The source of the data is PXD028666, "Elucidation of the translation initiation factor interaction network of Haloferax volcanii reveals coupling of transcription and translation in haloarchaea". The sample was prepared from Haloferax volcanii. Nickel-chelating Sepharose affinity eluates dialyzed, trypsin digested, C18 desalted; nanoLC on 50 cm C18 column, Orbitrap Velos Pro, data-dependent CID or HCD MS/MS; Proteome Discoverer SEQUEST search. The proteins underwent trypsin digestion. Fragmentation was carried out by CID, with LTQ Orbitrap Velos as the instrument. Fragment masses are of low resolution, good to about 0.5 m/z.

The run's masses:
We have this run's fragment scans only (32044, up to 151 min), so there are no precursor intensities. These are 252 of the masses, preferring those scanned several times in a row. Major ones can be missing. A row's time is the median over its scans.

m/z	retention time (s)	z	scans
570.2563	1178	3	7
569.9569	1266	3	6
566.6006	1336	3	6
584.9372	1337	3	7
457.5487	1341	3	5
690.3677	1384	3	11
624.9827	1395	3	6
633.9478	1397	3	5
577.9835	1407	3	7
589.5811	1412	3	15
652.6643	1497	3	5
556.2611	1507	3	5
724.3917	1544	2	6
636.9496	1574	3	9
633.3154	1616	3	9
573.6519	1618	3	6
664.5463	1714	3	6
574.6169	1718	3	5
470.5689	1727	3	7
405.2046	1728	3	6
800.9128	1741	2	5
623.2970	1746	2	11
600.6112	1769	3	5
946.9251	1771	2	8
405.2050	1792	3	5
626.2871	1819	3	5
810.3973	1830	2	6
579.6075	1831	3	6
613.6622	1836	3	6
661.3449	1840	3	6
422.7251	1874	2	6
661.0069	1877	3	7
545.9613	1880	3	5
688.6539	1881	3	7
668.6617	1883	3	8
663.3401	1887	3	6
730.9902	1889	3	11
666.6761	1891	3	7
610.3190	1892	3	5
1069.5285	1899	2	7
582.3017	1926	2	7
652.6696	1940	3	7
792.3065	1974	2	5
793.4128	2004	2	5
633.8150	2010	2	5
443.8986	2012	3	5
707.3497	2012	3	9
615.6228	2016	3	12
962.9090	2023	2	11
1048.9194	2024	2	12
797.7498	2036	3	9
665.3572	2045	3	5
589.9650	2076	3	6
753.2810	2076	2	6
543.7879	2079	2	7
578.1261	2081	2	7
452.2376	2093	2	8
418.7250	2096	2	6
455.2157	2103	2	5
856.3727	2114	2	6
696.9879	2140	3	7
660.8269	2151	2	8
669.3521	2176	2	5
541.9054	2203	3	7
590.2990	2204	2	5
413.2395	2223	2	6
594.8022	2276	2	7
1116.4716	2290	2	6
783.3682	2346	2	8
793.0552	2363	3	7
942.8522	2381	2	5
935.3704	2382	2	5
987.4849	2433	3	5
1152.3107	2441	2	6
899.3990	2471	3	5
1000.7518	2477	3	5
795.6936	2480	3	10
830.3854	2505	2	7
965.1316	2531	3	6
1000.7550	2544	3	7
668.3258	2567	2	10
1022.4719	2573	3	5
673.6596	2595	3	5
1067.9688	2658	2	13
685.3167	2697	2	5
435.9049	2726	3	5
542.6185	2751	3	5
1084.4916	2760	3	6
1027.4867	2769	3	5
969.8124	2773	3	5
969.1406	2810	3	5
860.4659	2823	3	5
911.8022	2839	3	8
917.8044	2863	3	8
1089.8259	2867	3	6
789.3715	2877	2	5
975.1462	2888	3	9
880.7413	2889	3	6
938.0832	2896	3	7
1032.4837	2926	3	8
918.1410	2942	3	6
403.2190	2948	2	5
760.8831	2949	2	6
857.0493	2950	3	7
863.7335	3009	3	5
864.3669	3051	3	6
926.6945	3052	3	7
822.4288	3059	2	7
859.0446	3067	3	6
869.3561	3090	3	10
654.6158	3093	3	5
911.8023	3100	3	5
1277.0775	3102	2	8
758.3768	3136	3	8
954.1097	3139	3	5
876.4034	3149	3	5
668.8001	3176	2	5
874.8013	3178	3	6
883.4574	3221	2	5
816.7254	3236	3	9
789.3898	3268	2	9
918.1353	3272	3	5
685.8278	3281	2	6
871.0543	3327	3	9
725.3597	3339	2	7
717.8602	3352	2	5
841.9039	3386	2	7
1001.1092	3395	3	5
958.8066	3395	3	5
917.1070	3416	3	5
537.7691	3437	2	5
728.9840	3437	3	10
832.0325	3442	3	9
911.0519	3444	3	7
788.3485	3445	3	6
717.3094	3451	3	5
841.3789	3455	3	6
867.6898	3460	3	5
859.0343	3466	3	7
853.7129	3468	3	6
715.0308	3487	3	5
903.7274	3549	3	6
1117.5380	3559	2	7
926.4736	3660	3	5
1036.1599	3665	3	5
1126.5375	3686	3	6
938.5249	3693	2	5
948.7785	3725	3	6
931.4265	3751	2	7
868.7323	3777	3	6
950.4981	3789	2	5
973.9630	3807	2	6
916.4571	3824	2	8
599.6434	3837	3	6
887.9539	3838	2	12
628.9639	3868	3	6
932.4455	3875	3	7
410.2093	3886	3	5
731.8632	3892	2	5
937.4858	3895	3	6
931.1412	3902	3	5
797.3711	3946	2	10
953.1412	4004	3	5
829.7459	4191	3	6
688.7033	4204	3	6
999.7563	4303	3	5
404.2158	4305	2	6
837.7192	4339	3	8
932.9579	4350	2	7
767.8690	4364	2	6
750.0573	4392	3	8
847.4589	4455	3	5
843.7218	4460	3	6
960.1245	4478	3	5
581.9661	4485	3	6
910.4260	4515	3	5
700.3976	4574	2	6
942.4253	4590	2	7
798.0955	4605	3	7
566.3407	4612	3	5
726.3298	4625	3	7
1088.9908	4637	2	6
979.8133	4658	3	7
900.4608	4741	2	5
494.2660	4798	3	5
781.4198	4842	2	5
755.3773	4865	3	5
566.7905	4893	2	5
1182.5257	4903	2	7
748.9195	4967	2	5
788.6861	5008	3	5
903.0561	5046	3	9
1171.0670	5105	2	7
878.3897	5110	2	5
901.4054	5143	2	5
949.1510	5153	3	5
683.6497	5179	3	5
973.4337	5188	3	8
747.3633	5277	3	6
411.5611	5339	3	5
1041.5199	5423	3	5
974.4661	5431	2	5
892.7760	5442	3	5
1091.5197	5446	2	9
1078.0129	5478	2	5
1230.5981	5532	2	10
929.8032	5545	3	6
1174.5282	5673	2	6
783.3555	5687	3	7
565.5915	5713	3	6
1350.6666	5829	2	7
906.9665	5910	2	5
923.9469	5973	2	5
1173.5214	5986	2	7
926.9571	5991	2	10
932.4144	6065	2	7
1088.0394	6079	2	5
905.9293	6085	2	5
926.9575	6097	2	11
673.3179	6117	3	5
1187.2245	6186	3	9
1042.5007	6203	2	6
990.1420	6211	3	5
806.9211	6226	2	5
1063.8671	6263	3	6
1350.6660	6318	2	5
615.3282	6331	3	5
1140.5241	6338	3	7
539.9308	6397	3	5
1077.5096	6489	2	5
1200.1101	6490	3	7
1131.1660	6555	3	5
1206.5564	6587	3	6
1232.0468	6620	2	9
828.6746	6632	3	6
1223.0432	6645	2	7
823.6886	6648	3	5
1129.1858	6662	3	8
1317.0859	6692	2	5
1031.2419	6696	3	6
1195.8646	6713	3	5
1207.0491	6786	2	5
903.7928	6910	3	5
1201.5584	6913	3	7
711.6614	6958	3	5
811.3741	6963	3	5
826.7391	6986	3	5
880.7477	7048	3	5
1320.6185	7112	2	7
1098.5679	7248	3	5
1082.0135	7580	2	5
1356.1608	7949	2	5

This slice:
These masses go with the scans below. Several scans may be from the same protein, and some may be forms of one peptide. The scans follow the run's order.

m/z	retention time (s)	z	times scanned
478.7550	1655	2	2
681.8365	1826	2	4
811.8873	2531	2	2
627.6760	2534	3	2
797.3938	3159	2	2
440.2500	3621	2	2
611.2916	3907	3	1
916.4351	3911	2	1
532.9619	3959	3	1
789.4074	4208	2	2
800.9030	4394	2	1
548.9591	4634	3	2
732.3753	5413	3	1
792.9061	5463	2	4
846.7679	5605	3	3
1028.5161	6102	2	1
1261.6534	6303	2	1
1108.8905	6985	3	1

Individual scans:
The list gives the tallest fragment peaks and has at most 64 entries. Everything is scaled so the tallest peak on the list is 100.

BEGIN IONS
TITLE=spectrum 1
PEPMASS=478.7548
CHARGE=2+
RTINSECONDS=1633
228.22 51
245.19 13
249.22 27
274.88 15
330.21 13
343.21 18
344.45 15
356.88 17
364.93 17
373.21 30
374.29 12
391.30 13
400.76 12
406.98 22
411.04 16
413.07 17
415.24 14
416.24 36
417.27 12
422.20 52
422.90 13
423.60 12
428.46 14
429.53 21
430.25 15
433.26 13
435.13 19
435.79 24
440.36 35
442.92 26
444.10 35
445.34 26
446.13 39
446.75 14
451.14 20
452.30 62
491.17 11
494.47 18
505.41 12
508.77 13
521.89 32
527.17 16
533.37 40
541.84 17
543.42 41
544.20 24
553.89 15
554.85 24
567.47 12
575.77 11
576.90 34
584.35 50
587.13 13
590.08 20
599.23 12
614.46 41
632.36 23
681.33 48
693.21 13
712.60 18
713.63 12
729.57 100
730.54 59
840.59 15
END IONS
Proposed peptide: VQDAGLKPE, probability 98%
Protein: DNA repair and recombination protein RadA (radA, Q48328)
Fragment assignments:
y2: 245.19
y3: 373.21
y5: 543.42
y6: 614.46
y7: 729.57
y8^2+: 429.53
b2: 228.22
b3: 343.21
b6: 584.35
y7 iso1: 730.54

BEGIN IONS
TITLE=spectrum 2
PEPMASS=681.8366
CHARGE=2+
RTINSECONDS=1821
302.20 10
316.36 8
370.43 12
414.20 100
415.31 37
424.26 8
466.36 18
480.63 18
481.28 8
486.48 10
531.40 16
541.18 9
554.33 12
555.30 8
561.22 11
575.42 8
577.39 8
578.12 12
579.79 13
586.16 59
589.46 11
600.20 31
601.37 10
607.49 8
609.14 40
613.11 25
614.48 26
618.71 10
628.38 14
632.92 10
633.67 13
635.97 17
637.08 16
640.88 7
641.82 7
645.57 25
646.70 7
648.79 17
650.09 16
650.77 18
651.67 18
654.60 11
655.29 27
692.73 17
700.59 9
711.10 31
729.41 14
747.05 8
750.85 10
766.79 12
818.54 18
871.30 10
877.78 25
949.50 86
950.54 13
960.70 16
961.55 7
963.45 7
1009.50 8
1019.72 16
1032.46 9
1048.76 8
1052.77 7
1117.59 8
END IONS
Proposed peptide: DVEAAYKGDPAAR, probability 99%
Protein: serine O-acetyltransferase (FQA18_17640, A0A6C0UYX3)
Fragment assignments:
y4: 414.20
y6: 586.16
y10: 1019.72
b5: 486.48
b9: 949.50
b11: 1117.59
a3: 316.36
b9 iso1: 950.54

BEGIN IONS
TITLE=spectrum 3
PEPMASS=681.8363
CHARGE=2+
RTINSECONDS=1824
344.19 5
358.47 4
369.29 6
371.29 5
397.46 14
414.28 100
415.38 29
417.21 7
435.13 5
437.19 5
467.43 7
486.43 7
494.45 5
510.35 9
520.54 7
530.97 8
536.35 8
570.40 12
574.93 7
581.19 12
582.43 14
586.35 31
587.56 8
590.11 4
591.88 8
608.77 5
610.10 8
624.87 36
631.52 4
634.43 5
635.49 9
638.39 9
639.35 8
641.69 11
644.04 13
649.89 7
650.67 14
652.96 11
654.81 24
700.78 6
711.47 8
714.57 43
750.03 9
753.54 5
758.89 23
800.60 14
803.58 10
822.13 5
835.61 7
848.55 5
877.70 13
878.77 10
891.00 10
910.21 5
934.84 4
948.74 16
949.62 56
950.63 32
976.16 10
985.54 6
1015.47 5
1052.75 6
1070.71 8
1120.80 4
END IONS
Same precursor as scan 2 and at about the same time. The peaks in common include scan 2's b5, b9, y4 and y6.
Proposed peptide: DVEAAYKGDPAAR, probability 99%
Protein: serine O-acetyltransferase (FQA18_17640, A0A6C0UYX3)
Fragment assignments:
y4: 414.28
y6: 586.35
y7: 714.57
y8: 877.70
y9: 948.74
y10^2+: 510.35
y11^2+: 574.93
b3: 344.19
b5: 486.43
b9: 949.62
b6-H2O: 631.52
b4-H2O or y4-NH3: 397.46
b9 iso1: 950.63

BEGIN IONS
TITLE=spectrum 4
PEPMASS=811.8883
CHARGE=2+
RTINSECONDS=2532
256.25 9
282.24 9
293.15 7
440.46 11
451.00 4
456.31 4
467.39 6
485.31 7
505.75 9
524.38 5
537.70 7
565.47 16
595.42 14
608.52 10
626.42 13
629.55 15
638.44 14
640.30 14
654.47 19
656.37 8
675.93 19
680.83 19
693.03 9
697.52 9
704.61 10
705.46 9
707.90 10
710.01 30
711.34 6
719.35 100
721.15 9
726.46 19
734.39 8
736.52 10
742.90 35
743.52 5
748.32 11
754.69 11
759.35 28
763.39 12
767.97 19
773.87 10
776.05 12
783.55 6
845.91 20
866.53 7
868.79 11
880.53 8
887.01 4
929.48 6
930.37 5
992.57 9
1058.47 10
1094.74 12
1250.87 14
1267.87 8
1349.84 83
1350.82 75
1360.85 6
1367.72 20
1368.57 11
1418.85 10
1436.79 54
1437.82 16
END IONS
Proposed peptide: VRPPDEPSNEEVSPA, probability 99%
Protein: MarR family transcriptional regulator (FQA18_15705, A0A558G7J6)
Fragment assignments:
y9: 929.48
y10: 1058.47
y13: 1367.72
b5: 565.47
b9: 992.57
b12: 1349.84
b13: 1436.79
y5-NH3: 485.31
b13-H2O: 1418.85
b2 or y3-H2O: 256.25
b12 iso1: 1350.82
y13 iso1: 1368.57
b13 iso1: 1437.82

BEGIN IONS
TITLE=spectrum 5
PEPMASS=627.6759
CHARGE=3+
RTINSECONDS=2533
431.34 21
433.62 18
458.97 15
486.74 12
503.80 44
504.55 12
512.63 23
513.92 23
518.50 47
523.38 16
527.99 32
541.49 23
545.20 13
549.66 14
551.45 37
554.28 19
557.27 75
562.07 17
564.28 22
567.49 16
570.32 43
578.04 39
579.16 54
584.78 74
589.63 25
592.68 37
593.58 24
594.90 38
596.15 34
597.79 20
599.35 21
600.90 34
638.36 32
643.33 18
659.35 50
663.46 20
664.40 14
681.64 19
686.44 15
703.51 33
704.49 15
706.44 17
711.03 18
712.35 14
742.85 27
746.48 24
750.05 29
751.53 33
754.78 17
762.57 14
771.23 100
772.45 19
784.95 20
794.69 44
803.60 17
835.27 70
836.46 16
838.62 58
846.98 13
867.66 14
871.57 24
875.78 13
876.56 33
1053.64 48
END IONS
Proposed peptide: LVKGAYNEPASIAYKEK, probability 99%
Protein: proline dehydrogenase (JK351_00420, A0A8T5CJN6)
Fragment assignments:
y4: 567.49
y5: 638.36
y6: 751.53
y7: 838.62
y9^2+: 503.80
y14^2+: 771.23
y15^2+: 835.27
b7: 746.48
b9^2+: 486.74
b15^2+: 803.60
b16^3+: 579.16

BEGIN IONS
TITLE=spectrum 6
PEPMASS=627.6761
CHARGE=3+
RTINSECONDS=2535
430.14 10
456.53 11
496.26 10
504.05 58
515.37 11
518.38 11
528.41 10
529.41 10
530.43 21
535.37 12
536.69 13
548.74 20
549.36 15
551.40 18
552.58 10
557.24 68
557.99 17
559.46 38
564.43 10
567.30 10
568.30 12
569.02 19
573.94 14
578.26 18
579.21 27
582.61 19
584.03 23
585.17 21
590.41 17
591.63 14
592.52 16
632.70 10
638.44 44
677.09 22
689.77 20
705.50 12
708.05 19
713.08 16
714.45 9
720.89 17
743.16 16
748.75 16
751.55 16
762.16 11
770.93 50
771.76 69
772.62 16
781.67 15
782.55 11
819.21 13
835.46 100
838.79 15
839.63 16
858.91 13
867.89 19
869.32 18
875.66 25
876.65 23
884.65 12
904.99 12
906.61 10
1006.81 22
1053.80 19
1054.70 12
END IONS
Same precursor as scan 5 and at about the same time. Shared peaks include scan 5's y4, y5, y6, y7, y9^2+ and y14^2+.
Proposed peptide: LVKGAYNEPASIAYKEK, probability 99%
Protein: proline dehydrogenase (JK351_00420, A0A8T5CJN6)
Fragment assignments:
y4: 567.30
y5: 638.44
y6: 751.55
y7: 838.79
y9: 1006.81
y9^2+: 504.05
y14^2+: 770.93
y16^2+: 884.65
b8: 875.66
y10-H2O^2+: 559.46
y15^3+ or b11-H2O^2+: 557.24

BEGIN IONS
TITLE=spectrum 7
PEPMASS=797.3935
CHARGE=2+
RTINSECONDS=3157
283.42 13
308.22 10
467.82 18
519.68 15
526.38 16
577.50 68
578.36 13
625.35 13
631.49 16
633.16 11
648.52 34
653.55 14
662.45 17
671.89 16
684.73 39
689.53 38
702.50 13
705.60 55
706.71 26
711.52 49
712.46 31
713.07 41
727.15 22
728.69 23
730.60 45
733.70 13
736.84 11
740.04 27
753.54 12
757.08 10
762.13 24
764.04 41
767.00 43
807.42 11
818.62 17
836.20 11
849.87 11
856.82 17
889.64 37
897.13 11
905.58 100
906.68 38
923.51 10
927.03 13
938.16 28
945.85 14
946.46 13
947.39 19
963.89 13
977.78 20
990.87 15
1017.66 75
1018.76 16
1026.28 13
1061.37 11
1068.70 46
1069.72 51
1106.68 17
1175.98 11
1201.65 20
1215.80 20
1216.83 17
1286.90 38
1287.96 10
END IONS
Proposed peptide: VAHAFYEAGAPAYAR, probability 99%
Protein: serine O-acetyltransferase (FQA18_17640, A0A6C0UYX3)
Fragment assignments:
y5: 577.50
y6: 648.52
y7: 705.60
y9: 905.58
y10: 1068.70
y11: 1215.80
y12: 1286.90
b3: 308.22
b5: 526.38
b6: 689.53
b7: 818.62
b8: 889.64
b10: 1017.66
y6-NH3: 631.49
y5 iso1: 578.36
y7 iso1: 706.71
y9 iso1: 906.68
b10 iso1: 1018.76
y11 iso1: 1216.83
y12 iso1: 1287.96

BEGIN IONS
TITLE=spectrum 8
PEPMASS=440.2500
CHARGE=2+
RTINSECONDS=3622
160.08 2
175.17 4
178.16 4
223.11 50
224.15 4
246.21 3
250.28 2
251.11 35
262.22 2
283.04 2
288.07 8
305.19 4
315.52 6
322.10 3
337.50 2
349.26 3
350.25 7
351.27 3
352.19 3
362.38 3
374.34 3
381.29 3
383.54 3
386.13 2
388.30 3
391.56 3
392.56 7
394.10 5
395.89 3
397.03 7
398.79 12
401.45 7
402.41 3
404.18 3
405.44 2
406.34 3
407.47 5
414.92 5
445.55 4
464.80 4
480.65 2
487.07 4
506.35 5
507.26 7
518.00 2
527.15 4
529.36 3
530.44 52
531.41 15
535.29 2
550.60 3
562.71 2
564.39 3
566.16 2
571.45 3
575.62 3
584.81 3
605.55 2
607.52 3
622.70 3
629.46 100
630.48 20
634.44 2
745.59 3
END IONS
Proposed peptide: SYVEIIR, probability 98%
Protein: serine O-acetyltransferase (FQA18_17640, A0A6C0UYX3)
Fragment assignments:
y1: 175.17
y2: 288.07
y4: 530.44
y5: 629.46
b2: 251.11
b3: 350.25
a2: 223.11
y4 iso1: 531.41
y5 iso1: 630.48

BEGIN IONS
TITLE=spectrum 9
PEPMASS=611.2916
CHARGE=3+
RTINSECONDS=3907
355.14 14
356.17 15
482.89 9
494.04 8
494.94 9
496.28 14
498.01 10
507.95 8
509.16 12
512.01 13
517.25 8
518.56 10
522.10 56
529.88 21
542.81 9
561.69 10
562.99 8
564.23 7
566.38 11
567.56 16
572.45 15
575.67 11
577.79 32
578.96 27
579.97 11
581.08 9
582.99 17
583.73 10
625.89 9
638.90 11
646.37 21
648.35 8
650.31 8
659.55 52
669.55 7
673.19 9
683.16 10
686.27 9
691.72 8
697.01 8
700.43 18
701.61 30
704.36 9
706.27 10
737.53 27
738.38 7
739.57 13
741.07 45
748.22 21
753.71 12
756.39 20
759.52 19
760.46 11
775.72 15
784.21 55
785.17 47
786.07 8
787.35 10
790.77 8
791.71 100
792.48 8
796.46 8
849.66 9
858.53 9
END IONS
Proposed peptide: SYTYSGDAHLGLAASYR, probability 99%
Protein: serine O-acetyltransferase (FQA18_17640, A0A6C0UYX3)
Fragment assignments:
y4: 496.28
y5: 567.56
y7: 737.53
y10^2+: 529.88
y14^2+: 741.07
y15^2+: 791.71
b15^2+: 748.22
y13^2+ or b6: 659.55
y7 iso1: 738.38

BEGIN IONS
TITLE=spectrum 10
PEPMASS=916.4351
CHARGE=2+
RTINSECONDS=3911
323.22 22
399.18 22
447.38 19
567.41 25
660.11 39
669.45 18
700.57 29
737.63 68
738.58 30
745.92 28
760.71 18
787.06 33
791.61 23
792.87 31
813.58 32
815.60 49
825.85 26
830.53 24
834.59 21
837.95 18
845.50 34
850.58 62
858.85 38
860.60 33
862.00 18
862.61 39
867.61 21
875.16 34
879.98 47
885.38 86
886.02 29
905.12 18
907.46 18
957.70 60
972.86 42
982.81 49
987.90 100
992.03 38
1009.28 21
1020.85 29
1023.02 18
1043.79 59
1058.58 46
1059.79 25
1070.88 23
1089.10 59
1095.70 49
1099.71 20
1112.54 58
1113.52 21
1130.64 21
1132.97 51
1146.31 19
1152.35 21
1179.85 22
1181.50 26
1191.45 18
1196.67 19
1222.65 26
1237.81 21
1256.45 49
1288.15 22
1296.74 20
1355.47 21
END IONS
The same neutral mass as scan 9, at another charge and at about the same time. Shared peaks include scan 9's y5, y7 and y15^2+.
Proposed peptide: SYTYSGDAHLGLAASYR, probability 90%
Protein: serine O-acetyltransferase (FQA18_17640, A0A6C0UYX3)
Fragment assignments:
y5: 567.41
y7: 737.63
y8: 850.58
y9: 987.90
y10: 1058.58
y15^2+: 791.61
b8: 845.50
b10: 1095.70
a12: 1237.81
precursor-H2O^2+: 907.46
y7 iso1: 738.58

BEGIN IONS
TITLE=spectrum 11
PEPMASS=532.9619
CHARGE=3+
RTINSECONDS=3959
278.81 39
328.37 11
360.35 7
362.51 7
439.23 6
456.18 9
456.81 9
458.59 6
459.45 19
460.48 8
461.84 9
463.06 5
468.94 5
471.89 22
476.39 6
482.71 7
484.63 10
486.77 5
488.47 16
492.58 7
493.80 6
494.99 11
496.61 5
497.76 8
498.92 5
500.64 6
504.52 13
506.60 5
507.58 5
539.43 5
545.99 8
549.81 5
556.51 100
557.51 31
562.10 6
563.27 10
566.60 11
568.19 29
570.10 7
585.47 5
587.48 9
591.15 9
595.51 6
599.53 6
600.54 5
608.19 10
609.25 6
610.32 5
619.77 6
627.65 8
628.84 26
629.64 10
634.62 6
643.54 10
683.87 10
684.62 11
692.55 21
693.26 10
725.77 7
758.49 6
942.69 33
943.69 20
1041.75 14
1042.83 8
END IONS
Proposed peptide: DDLERLAEVPGKVR, probability 99%
Protein: proline dehydrogenase (JK351_00420, A0A8T5CJN6)
Fragment assignments:
y4: 459.45
y5: 556.51
y5^2+: 278.81
y6^2+: 328.37
y10^2+: 563.27
y11^2+: 627.65
y13^3+: 494.99
b8: 942.69
b8^2+: 471.89
b9: 1041.75
b10^2+: 570.10
y5 iso1: 557.51
b8 iso1: 943.69
b9 iso1: 1042.83

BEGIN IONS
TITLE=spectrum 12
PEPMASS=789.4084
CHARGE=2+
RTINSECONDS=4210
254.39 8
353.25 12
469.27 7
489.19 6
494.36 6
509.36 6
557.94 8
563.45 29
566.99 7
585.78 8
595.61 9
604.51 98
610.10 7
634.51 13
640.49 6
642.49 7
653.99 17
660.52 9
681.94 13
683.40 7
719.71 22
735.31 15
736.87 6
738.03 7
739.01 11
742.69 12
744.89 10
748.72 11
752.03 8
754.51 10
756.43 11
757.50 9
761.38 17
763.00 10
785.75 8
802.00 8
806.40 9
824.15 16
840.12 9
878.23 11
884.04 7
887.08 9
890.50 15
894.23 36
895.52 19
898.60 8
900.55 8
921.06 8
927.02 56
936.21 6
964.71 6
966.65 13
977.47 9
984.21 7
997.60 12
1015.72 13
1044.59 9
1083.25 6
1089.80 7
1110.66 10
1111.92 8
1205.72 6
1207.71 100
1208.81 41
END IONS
Proposed peptide: VATVPGSAFNAPGYAR, probability 99%
Protein: Aminotransferase (JK351_10345, A0A8T5C094)
Fragment assignments:
y5: 563.45
y6: 634.51
y8: 895.52
y9: 966.65
y11: 1110.66
y12: 1207.71
y12^2+: 604.51
y13^2+: 653.99
b8: 683.40
b11: 1015.72
b3-H2O: 254.39
b11-H2O: 997.60
y12 iso1: 1208.81

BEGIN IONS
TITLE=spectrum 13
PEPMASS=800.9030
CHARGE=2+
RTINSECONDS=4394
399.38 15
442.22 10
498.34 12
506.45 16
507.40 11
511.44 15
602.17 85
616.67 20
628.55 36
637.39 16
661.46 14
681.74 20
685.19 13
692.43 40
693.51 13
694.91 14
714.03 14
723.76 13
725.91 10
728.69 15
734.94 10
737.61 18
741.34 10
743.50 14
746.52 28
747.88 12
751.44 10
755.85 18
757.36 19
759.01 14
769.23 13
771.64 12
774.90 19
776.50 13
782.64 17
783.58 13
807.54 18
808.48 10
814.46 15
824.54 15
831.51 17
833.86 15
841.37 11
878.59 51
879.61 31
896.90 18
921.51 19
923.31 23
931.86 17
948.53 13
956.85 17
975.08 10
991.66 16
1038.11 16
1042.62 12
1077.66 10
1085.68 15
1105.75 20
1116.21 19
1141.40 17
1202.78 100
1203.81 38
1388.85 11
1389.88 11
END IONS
Proposed peptide: LVDAPNLADGEAIM(ox)R, probability 99%
Protein: DNA repair and recombination protein RadA (radA, Q48328)
Fragment assignments:
y4: 506.45
y6: 692.43
y7: 807.54
y8: 878.59
y9: 991.66
y10: 1105.75
y11: 1202.78
y11^2+: 602.17
y13: 1388.85
b4: 399.38
y12-H2O^2+: 628.55
b8-H2O: 776.50
b11-H2O: 1077.66
y6 iso1: 693.51
y7 iso1: 808.48
y8 iso1: 879.61
y11 iso1: 1203.81
y13 iso1: 1389.88

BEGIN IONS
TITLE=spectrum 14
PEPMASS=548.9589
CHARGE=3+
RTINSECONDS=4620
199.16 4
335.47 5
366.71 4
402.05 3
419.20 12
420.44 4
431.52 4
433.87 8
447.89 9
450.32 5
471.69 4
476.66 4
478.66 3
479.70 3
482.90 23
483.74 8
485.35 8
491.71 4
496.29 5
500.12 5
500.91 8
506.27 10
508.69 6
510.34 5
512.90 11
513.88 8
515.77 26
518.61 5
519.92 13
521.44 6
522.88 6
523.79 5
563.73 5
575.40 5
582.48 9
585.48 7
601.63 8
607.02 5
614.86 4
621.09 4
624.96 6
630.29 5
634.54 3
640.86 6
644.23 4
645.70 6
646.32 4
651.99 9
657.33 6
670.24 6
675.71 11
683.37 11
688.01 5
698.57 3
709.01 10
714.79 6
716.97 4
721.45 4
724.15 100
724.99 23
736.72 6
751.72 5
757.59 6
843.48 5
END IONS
Proposed peptide: TPPTVTSMVGKLEER, probability 90%
Protein: MarR family transcriptional regulator (FQA18_15705, A0A558G7J6)
Fragment assignments:
y10^2+: 575.40
y11^2+: 624.96
y12^2+: 675.71
y13^2+: 724.15
b2: 199.16
b5: 496.29
y9-H2O^2+ or y14^3+: 515.77

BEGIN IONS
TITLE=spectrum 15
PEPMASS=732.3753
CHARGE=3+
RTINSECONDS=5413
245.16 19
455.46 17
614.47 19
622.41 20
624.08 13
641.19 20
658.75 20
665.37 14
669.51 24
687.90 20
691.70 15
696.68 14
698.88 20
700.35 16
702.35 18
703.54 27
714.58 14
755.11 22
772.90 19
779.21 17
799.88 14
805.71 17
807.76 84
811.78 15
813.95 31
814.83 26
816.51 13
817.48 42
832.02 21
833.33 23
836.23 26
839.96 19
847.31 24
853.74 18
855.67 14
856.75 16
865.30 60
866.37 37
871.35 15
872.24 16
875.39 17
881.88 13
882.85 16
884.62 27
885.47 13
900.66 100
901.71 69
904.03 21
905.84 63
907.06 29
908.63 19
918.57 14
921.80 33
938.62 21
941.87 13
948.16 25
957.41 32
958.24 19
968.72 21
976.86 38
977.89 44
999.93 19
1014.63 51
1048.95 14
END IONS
Proposed peptide: APNLADGEAIMRVQDAGLKPE, probability 99%
Protein: DNA repair and recombination protein RadA (radA, Q48328)
Fragment assignments:
y2: 245.16
y6: 614.47
y13^2+: 714.58
y14^2+: 779.21
y15^2+: 807.76
y16^2+: 865.30
y17^2+: 900.66
y18^2+: 957.41
b17^2+: 855.67
y11^2+ or b7-NH3: 622.41

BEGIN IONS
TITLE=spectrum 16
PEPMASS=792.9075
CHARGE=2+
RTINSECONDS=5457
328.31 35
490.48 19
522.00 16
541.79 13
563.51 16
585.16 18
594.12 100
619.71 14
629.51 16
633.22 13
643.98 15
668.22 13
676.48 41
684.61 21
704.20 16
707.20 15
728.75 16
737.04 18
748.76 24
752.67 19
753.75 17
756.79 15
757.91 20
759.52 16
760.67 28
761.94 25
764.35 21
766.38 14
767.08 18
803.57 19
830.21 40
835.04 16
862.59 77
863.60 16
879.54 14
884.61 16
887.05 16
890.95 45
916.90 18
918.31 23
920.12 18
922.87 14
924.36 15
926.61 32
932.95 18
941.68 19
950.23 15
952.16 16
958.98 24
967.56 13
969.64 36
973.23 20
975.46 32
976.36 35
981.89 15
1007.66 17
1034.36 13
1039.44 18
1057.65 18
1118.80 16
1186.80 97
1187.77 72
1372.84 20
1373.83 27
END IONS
Relative to scan 13, the neutral mass is about 15.99 Da lighter. Moved by the same mass: that scan's y4 to 490.48, y6 to 676.48, y8 to 862.59, y9 to 975.46, y11 to 1186.80.
Proposed peptide: LVDAPNLADGEAIMR, probability 99%
Protein: DNA repair and recombination protein RadA (radA, Q48328)
Fragment assignments:
y4: 490.48
y6: 676.48
y8: 862.59
y9: 975.46
y11: 1186.80
y11^2+: 594.12
y12^2+: 629.51
y13: 1372.84
b3: 328.31
y8 iso1: 863.60
y11 iso1: 1187.77

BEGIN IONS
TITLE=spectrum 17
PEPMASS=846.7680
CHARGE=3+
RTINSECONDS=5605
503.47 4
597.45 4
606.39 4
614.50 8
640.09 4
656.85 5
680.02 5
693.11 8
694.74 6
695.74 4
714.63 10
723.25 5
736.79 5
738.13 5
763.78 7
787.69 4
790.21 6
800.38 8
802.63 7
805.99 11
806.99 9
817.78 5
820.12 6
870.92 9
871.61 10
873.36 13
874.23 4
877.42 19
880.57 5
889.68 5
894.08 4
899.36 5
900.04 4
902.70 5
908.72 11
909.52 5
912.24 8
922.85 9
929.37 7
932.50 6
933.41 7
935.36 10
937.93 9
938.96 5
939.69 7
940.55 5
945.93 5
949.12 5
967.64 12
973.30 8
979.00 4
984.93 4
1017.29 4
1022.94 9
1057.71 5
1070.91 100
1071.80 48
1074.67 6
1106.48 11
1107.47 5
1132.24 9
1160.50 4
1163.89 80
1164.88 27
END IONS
Proposed peptide: LVDAPNLADGEAIM(ox)RVQDAGLKPE, probability 90%
Protein: DNA repair and recombination protein RadA (radA, Q48328)
Fragment assignments:
y16^2+: 873.36
y17^2+: 908.72
y20^2+: 1070.91
y21^2+: 1106.48
y22^2+: 1163.89

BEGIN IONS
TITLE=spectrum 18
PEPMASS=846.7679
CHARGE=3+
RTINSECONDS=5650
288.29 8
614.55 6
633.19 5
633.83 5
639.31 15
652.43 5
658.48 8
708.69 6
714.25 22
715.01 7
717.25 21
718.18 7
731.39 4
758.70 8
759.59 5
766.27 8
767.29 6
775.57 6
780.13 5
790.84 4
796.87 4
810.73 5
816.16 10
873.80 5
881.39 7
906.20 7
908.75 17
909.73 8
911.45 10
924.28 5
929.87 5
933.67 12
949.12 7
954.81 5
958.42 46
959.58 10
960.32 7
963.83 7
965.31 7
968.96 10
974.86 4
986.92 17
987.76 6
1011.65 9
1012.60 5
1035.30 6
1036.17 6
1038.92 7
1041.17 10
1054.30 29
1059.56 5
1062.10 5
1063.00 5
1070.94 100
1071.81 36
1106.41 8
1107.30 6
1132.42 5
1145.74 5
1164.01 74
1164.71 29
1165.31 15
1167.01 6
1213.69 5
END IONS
Same precursor as scan 17. Shared peaks include that scan's y17^2+, y20^2+, y21^2+ and y22^2+.
Proposed peptide: LVDAPNLADGEAIM(ox)RVQDAGLKPE, probability 90%
Protein: DNA repair and recombination protein RadA (radA, Q48328)
Fragment assignments:
y6: 614.55
y17^2+: 908.75
y20^2+: 1070.94
y21^2+: 1106.41
y22^2+: 1164.01
y20^3+ or b14^2+: 714.25

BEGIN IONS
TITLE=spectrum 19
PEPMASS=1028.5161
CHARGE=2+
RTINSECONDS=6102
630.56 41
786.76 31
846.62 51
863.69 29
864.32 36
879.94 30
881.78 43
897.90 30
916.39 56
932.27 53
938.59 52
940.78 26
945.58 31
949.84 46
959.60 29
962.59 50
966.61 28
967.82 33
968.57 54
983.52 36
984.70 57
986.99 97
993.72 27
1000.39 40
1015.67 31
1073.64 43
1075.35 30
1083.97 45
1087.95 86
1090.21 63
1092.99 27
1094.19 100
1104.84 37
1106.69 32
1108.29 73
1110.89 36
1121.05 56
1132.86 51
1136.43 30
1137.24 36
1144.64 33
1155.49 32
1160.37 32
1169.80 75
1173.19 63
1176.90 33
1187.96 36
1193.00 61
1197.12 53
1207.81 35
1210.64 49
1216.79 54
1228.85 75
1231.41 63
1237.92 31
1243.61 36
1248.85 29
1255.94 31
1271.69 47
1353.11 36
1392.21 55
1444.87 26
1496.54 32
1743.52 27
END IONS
Proposed peptide: no peptide assigned

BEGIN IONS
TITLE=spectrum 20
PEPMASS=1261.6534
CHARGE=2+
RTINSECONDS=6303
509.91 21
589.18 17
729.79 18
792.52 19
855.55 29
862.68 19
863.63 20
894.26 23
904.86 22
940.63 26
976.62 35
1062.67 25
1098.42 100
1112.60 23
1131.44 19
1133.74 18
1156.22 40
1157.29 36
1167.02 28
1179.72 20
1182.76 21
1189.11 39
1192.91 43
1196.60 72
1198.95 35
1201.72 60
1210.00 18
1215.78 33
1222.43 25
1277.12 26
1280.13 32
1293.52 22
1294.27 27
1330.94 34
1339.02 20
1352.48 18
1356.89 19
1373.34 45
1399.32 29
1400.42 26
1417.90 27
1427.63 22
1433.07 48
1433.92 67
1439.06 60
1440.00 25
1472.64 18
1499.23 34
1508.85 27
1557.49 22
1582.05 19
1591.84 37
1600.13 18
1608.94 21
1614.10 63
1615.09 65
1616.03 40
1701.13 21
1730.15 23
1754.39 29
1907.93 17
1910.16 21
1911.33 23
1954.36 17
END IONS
Proposed peptide: LVDAPNLADGEAIMRVQDAGLKPE, probability 90%
Protein: DNA repair and recombination protein RadA (radA, Q48328)
Fragment assignments:
y7: 729.79
y12: 1356.89
y15: 1614.10
y21^2+: 1098.42
b12: 1167.02
b13: 1280.13
y12-H2O: 1339.02
y15 iso1: 1615.09

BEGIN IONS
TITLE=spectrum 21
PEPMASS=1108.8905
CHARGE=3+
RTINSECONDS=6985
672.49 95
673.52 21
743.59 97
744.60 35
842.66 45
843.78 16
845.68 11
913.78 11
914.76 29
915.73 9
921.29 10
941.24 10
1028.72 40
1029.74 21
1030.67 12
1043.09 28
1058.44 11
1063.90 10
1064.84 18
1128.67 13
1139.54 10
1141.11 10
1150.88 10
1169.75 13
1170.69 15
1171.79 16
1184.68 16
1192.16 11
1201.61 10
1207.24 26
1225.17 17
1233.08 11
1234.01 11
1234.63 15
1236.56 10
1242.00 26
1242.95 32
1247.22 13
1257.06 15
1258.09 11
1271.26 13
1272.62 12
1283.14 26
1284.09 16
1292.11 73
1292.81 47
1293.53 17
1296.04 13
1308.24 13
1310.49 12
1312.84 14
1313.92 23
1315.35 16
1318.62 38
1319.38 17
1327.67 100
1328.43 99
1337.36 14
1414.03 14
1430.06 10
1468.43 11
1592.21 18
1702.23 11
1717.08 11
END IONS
Proposed peptide: LGGSVVTDKDEPETVDEAGLAAAADAVAPLAESR, probability 90%
Protein: Isopentenyl phosphate kinase (HVO_2762, D4GWT7)
Fragment assignments:
y6: 672.49
y7: 743.59
y8: 842.66
y10: 1028.72
y12: 1170.69
y14: 1312.84
y25^2+: 1234.63
b27^2+: 1292.11
y9 or b18-NH3^2+: 913.78
y6 iso1: 673.52
y7 iso1: 744.60
y8 iso1: 843.78
y10 iso1: 1029.74

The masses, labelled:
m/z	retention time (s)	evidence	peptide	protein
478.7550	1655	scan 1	VQDAGLKPE	radA
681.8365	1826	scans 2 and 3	DVEAAYKGDPAAR	serine O-acetyltransferase (A0A6C0UYX3)
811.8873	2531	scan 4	VRPPDEPSNEEVSPA	MarR family transcriptional regulator (A0A558G7J6)
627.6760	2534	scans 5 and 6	LVKGAYNEPASIAYKEK	proline dehydrogenase (A0A8T5CJN6)
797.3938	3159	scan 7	VAHAFYEAGAPAYAR	serine O-acetyltransferase (A0A6C0UYX3)
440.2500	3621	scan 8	SYVEIIR	serine O-acetyltransferase (A0A6C0UYX3)
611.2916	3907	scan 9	SYTYSGDAHLGLAASYR	serine O-acetyltransferase (A0A6C0UYX3)
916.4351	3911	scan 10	SYTYSGDAHLGLAASYR	serine O-acetyltransferase (A0A6C0UYX3)
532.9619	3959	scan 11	DDLERLAEVPGKVR	proline dehydrogenase (A0A8T5CJN6)
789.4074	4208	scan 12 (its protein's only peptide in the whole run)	VATVPGSAFNAPGYAR	Aminotransferase (A0A8T5C094) (rests on one peptide)
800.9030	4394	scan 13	LVDAPNLADGEAIM(ox)R	radA
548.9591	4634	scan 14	TPPTVTSMVGKLEER	MarR family transcriptional regulator (A0A558G7J6)
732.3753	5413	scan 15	APNLADGEAIMRVQDAGLKPE	radA
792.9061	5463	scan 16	LVDAPNLADGEAIMR	radA
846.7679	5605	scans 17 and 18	LVDAPNLADGEAIM(ox)RVQDAGLKPE	radA
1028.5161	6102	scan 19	no label	-
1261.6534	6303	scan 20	LVDAPNLADGEAIMRVQDAGLKPE	radA
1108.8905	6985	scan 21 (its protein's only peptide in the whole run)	LGGSVVTDKDEPETVDEAGLAAAADAVAPLAESR	HVO_2762 (rests on one peptide)

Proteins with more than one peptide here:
- Scans 1, 13, 15, 16, 17, 18 and 20: 4 peptides of DNA repair and recombination protein RadA (radA, Q48328). These scans cover residues 320-343 of its 343 residues.
- Scans 2, 3, 7, 8, 9 and 10: 4 peptides of serine O-acetyltransferase (FQA18_17640, A0A6C0UYX3). These scans cover residues 2-18, 110-129 and 142-156 of its 287 residues.
- Scans 4 and 14: 2 peptides of MarR family transcriptional regulator (FQA18_15705, A0A558G7J6). These scans cover residues 36-50 and 217-231 of its 231 residues.
- Scans 5, 6 and 11: 2 peptides of proline dehydrogenase (JK351_00420, A0A8T5CJN6). These scans cover residues 145-175 of its 279 residues.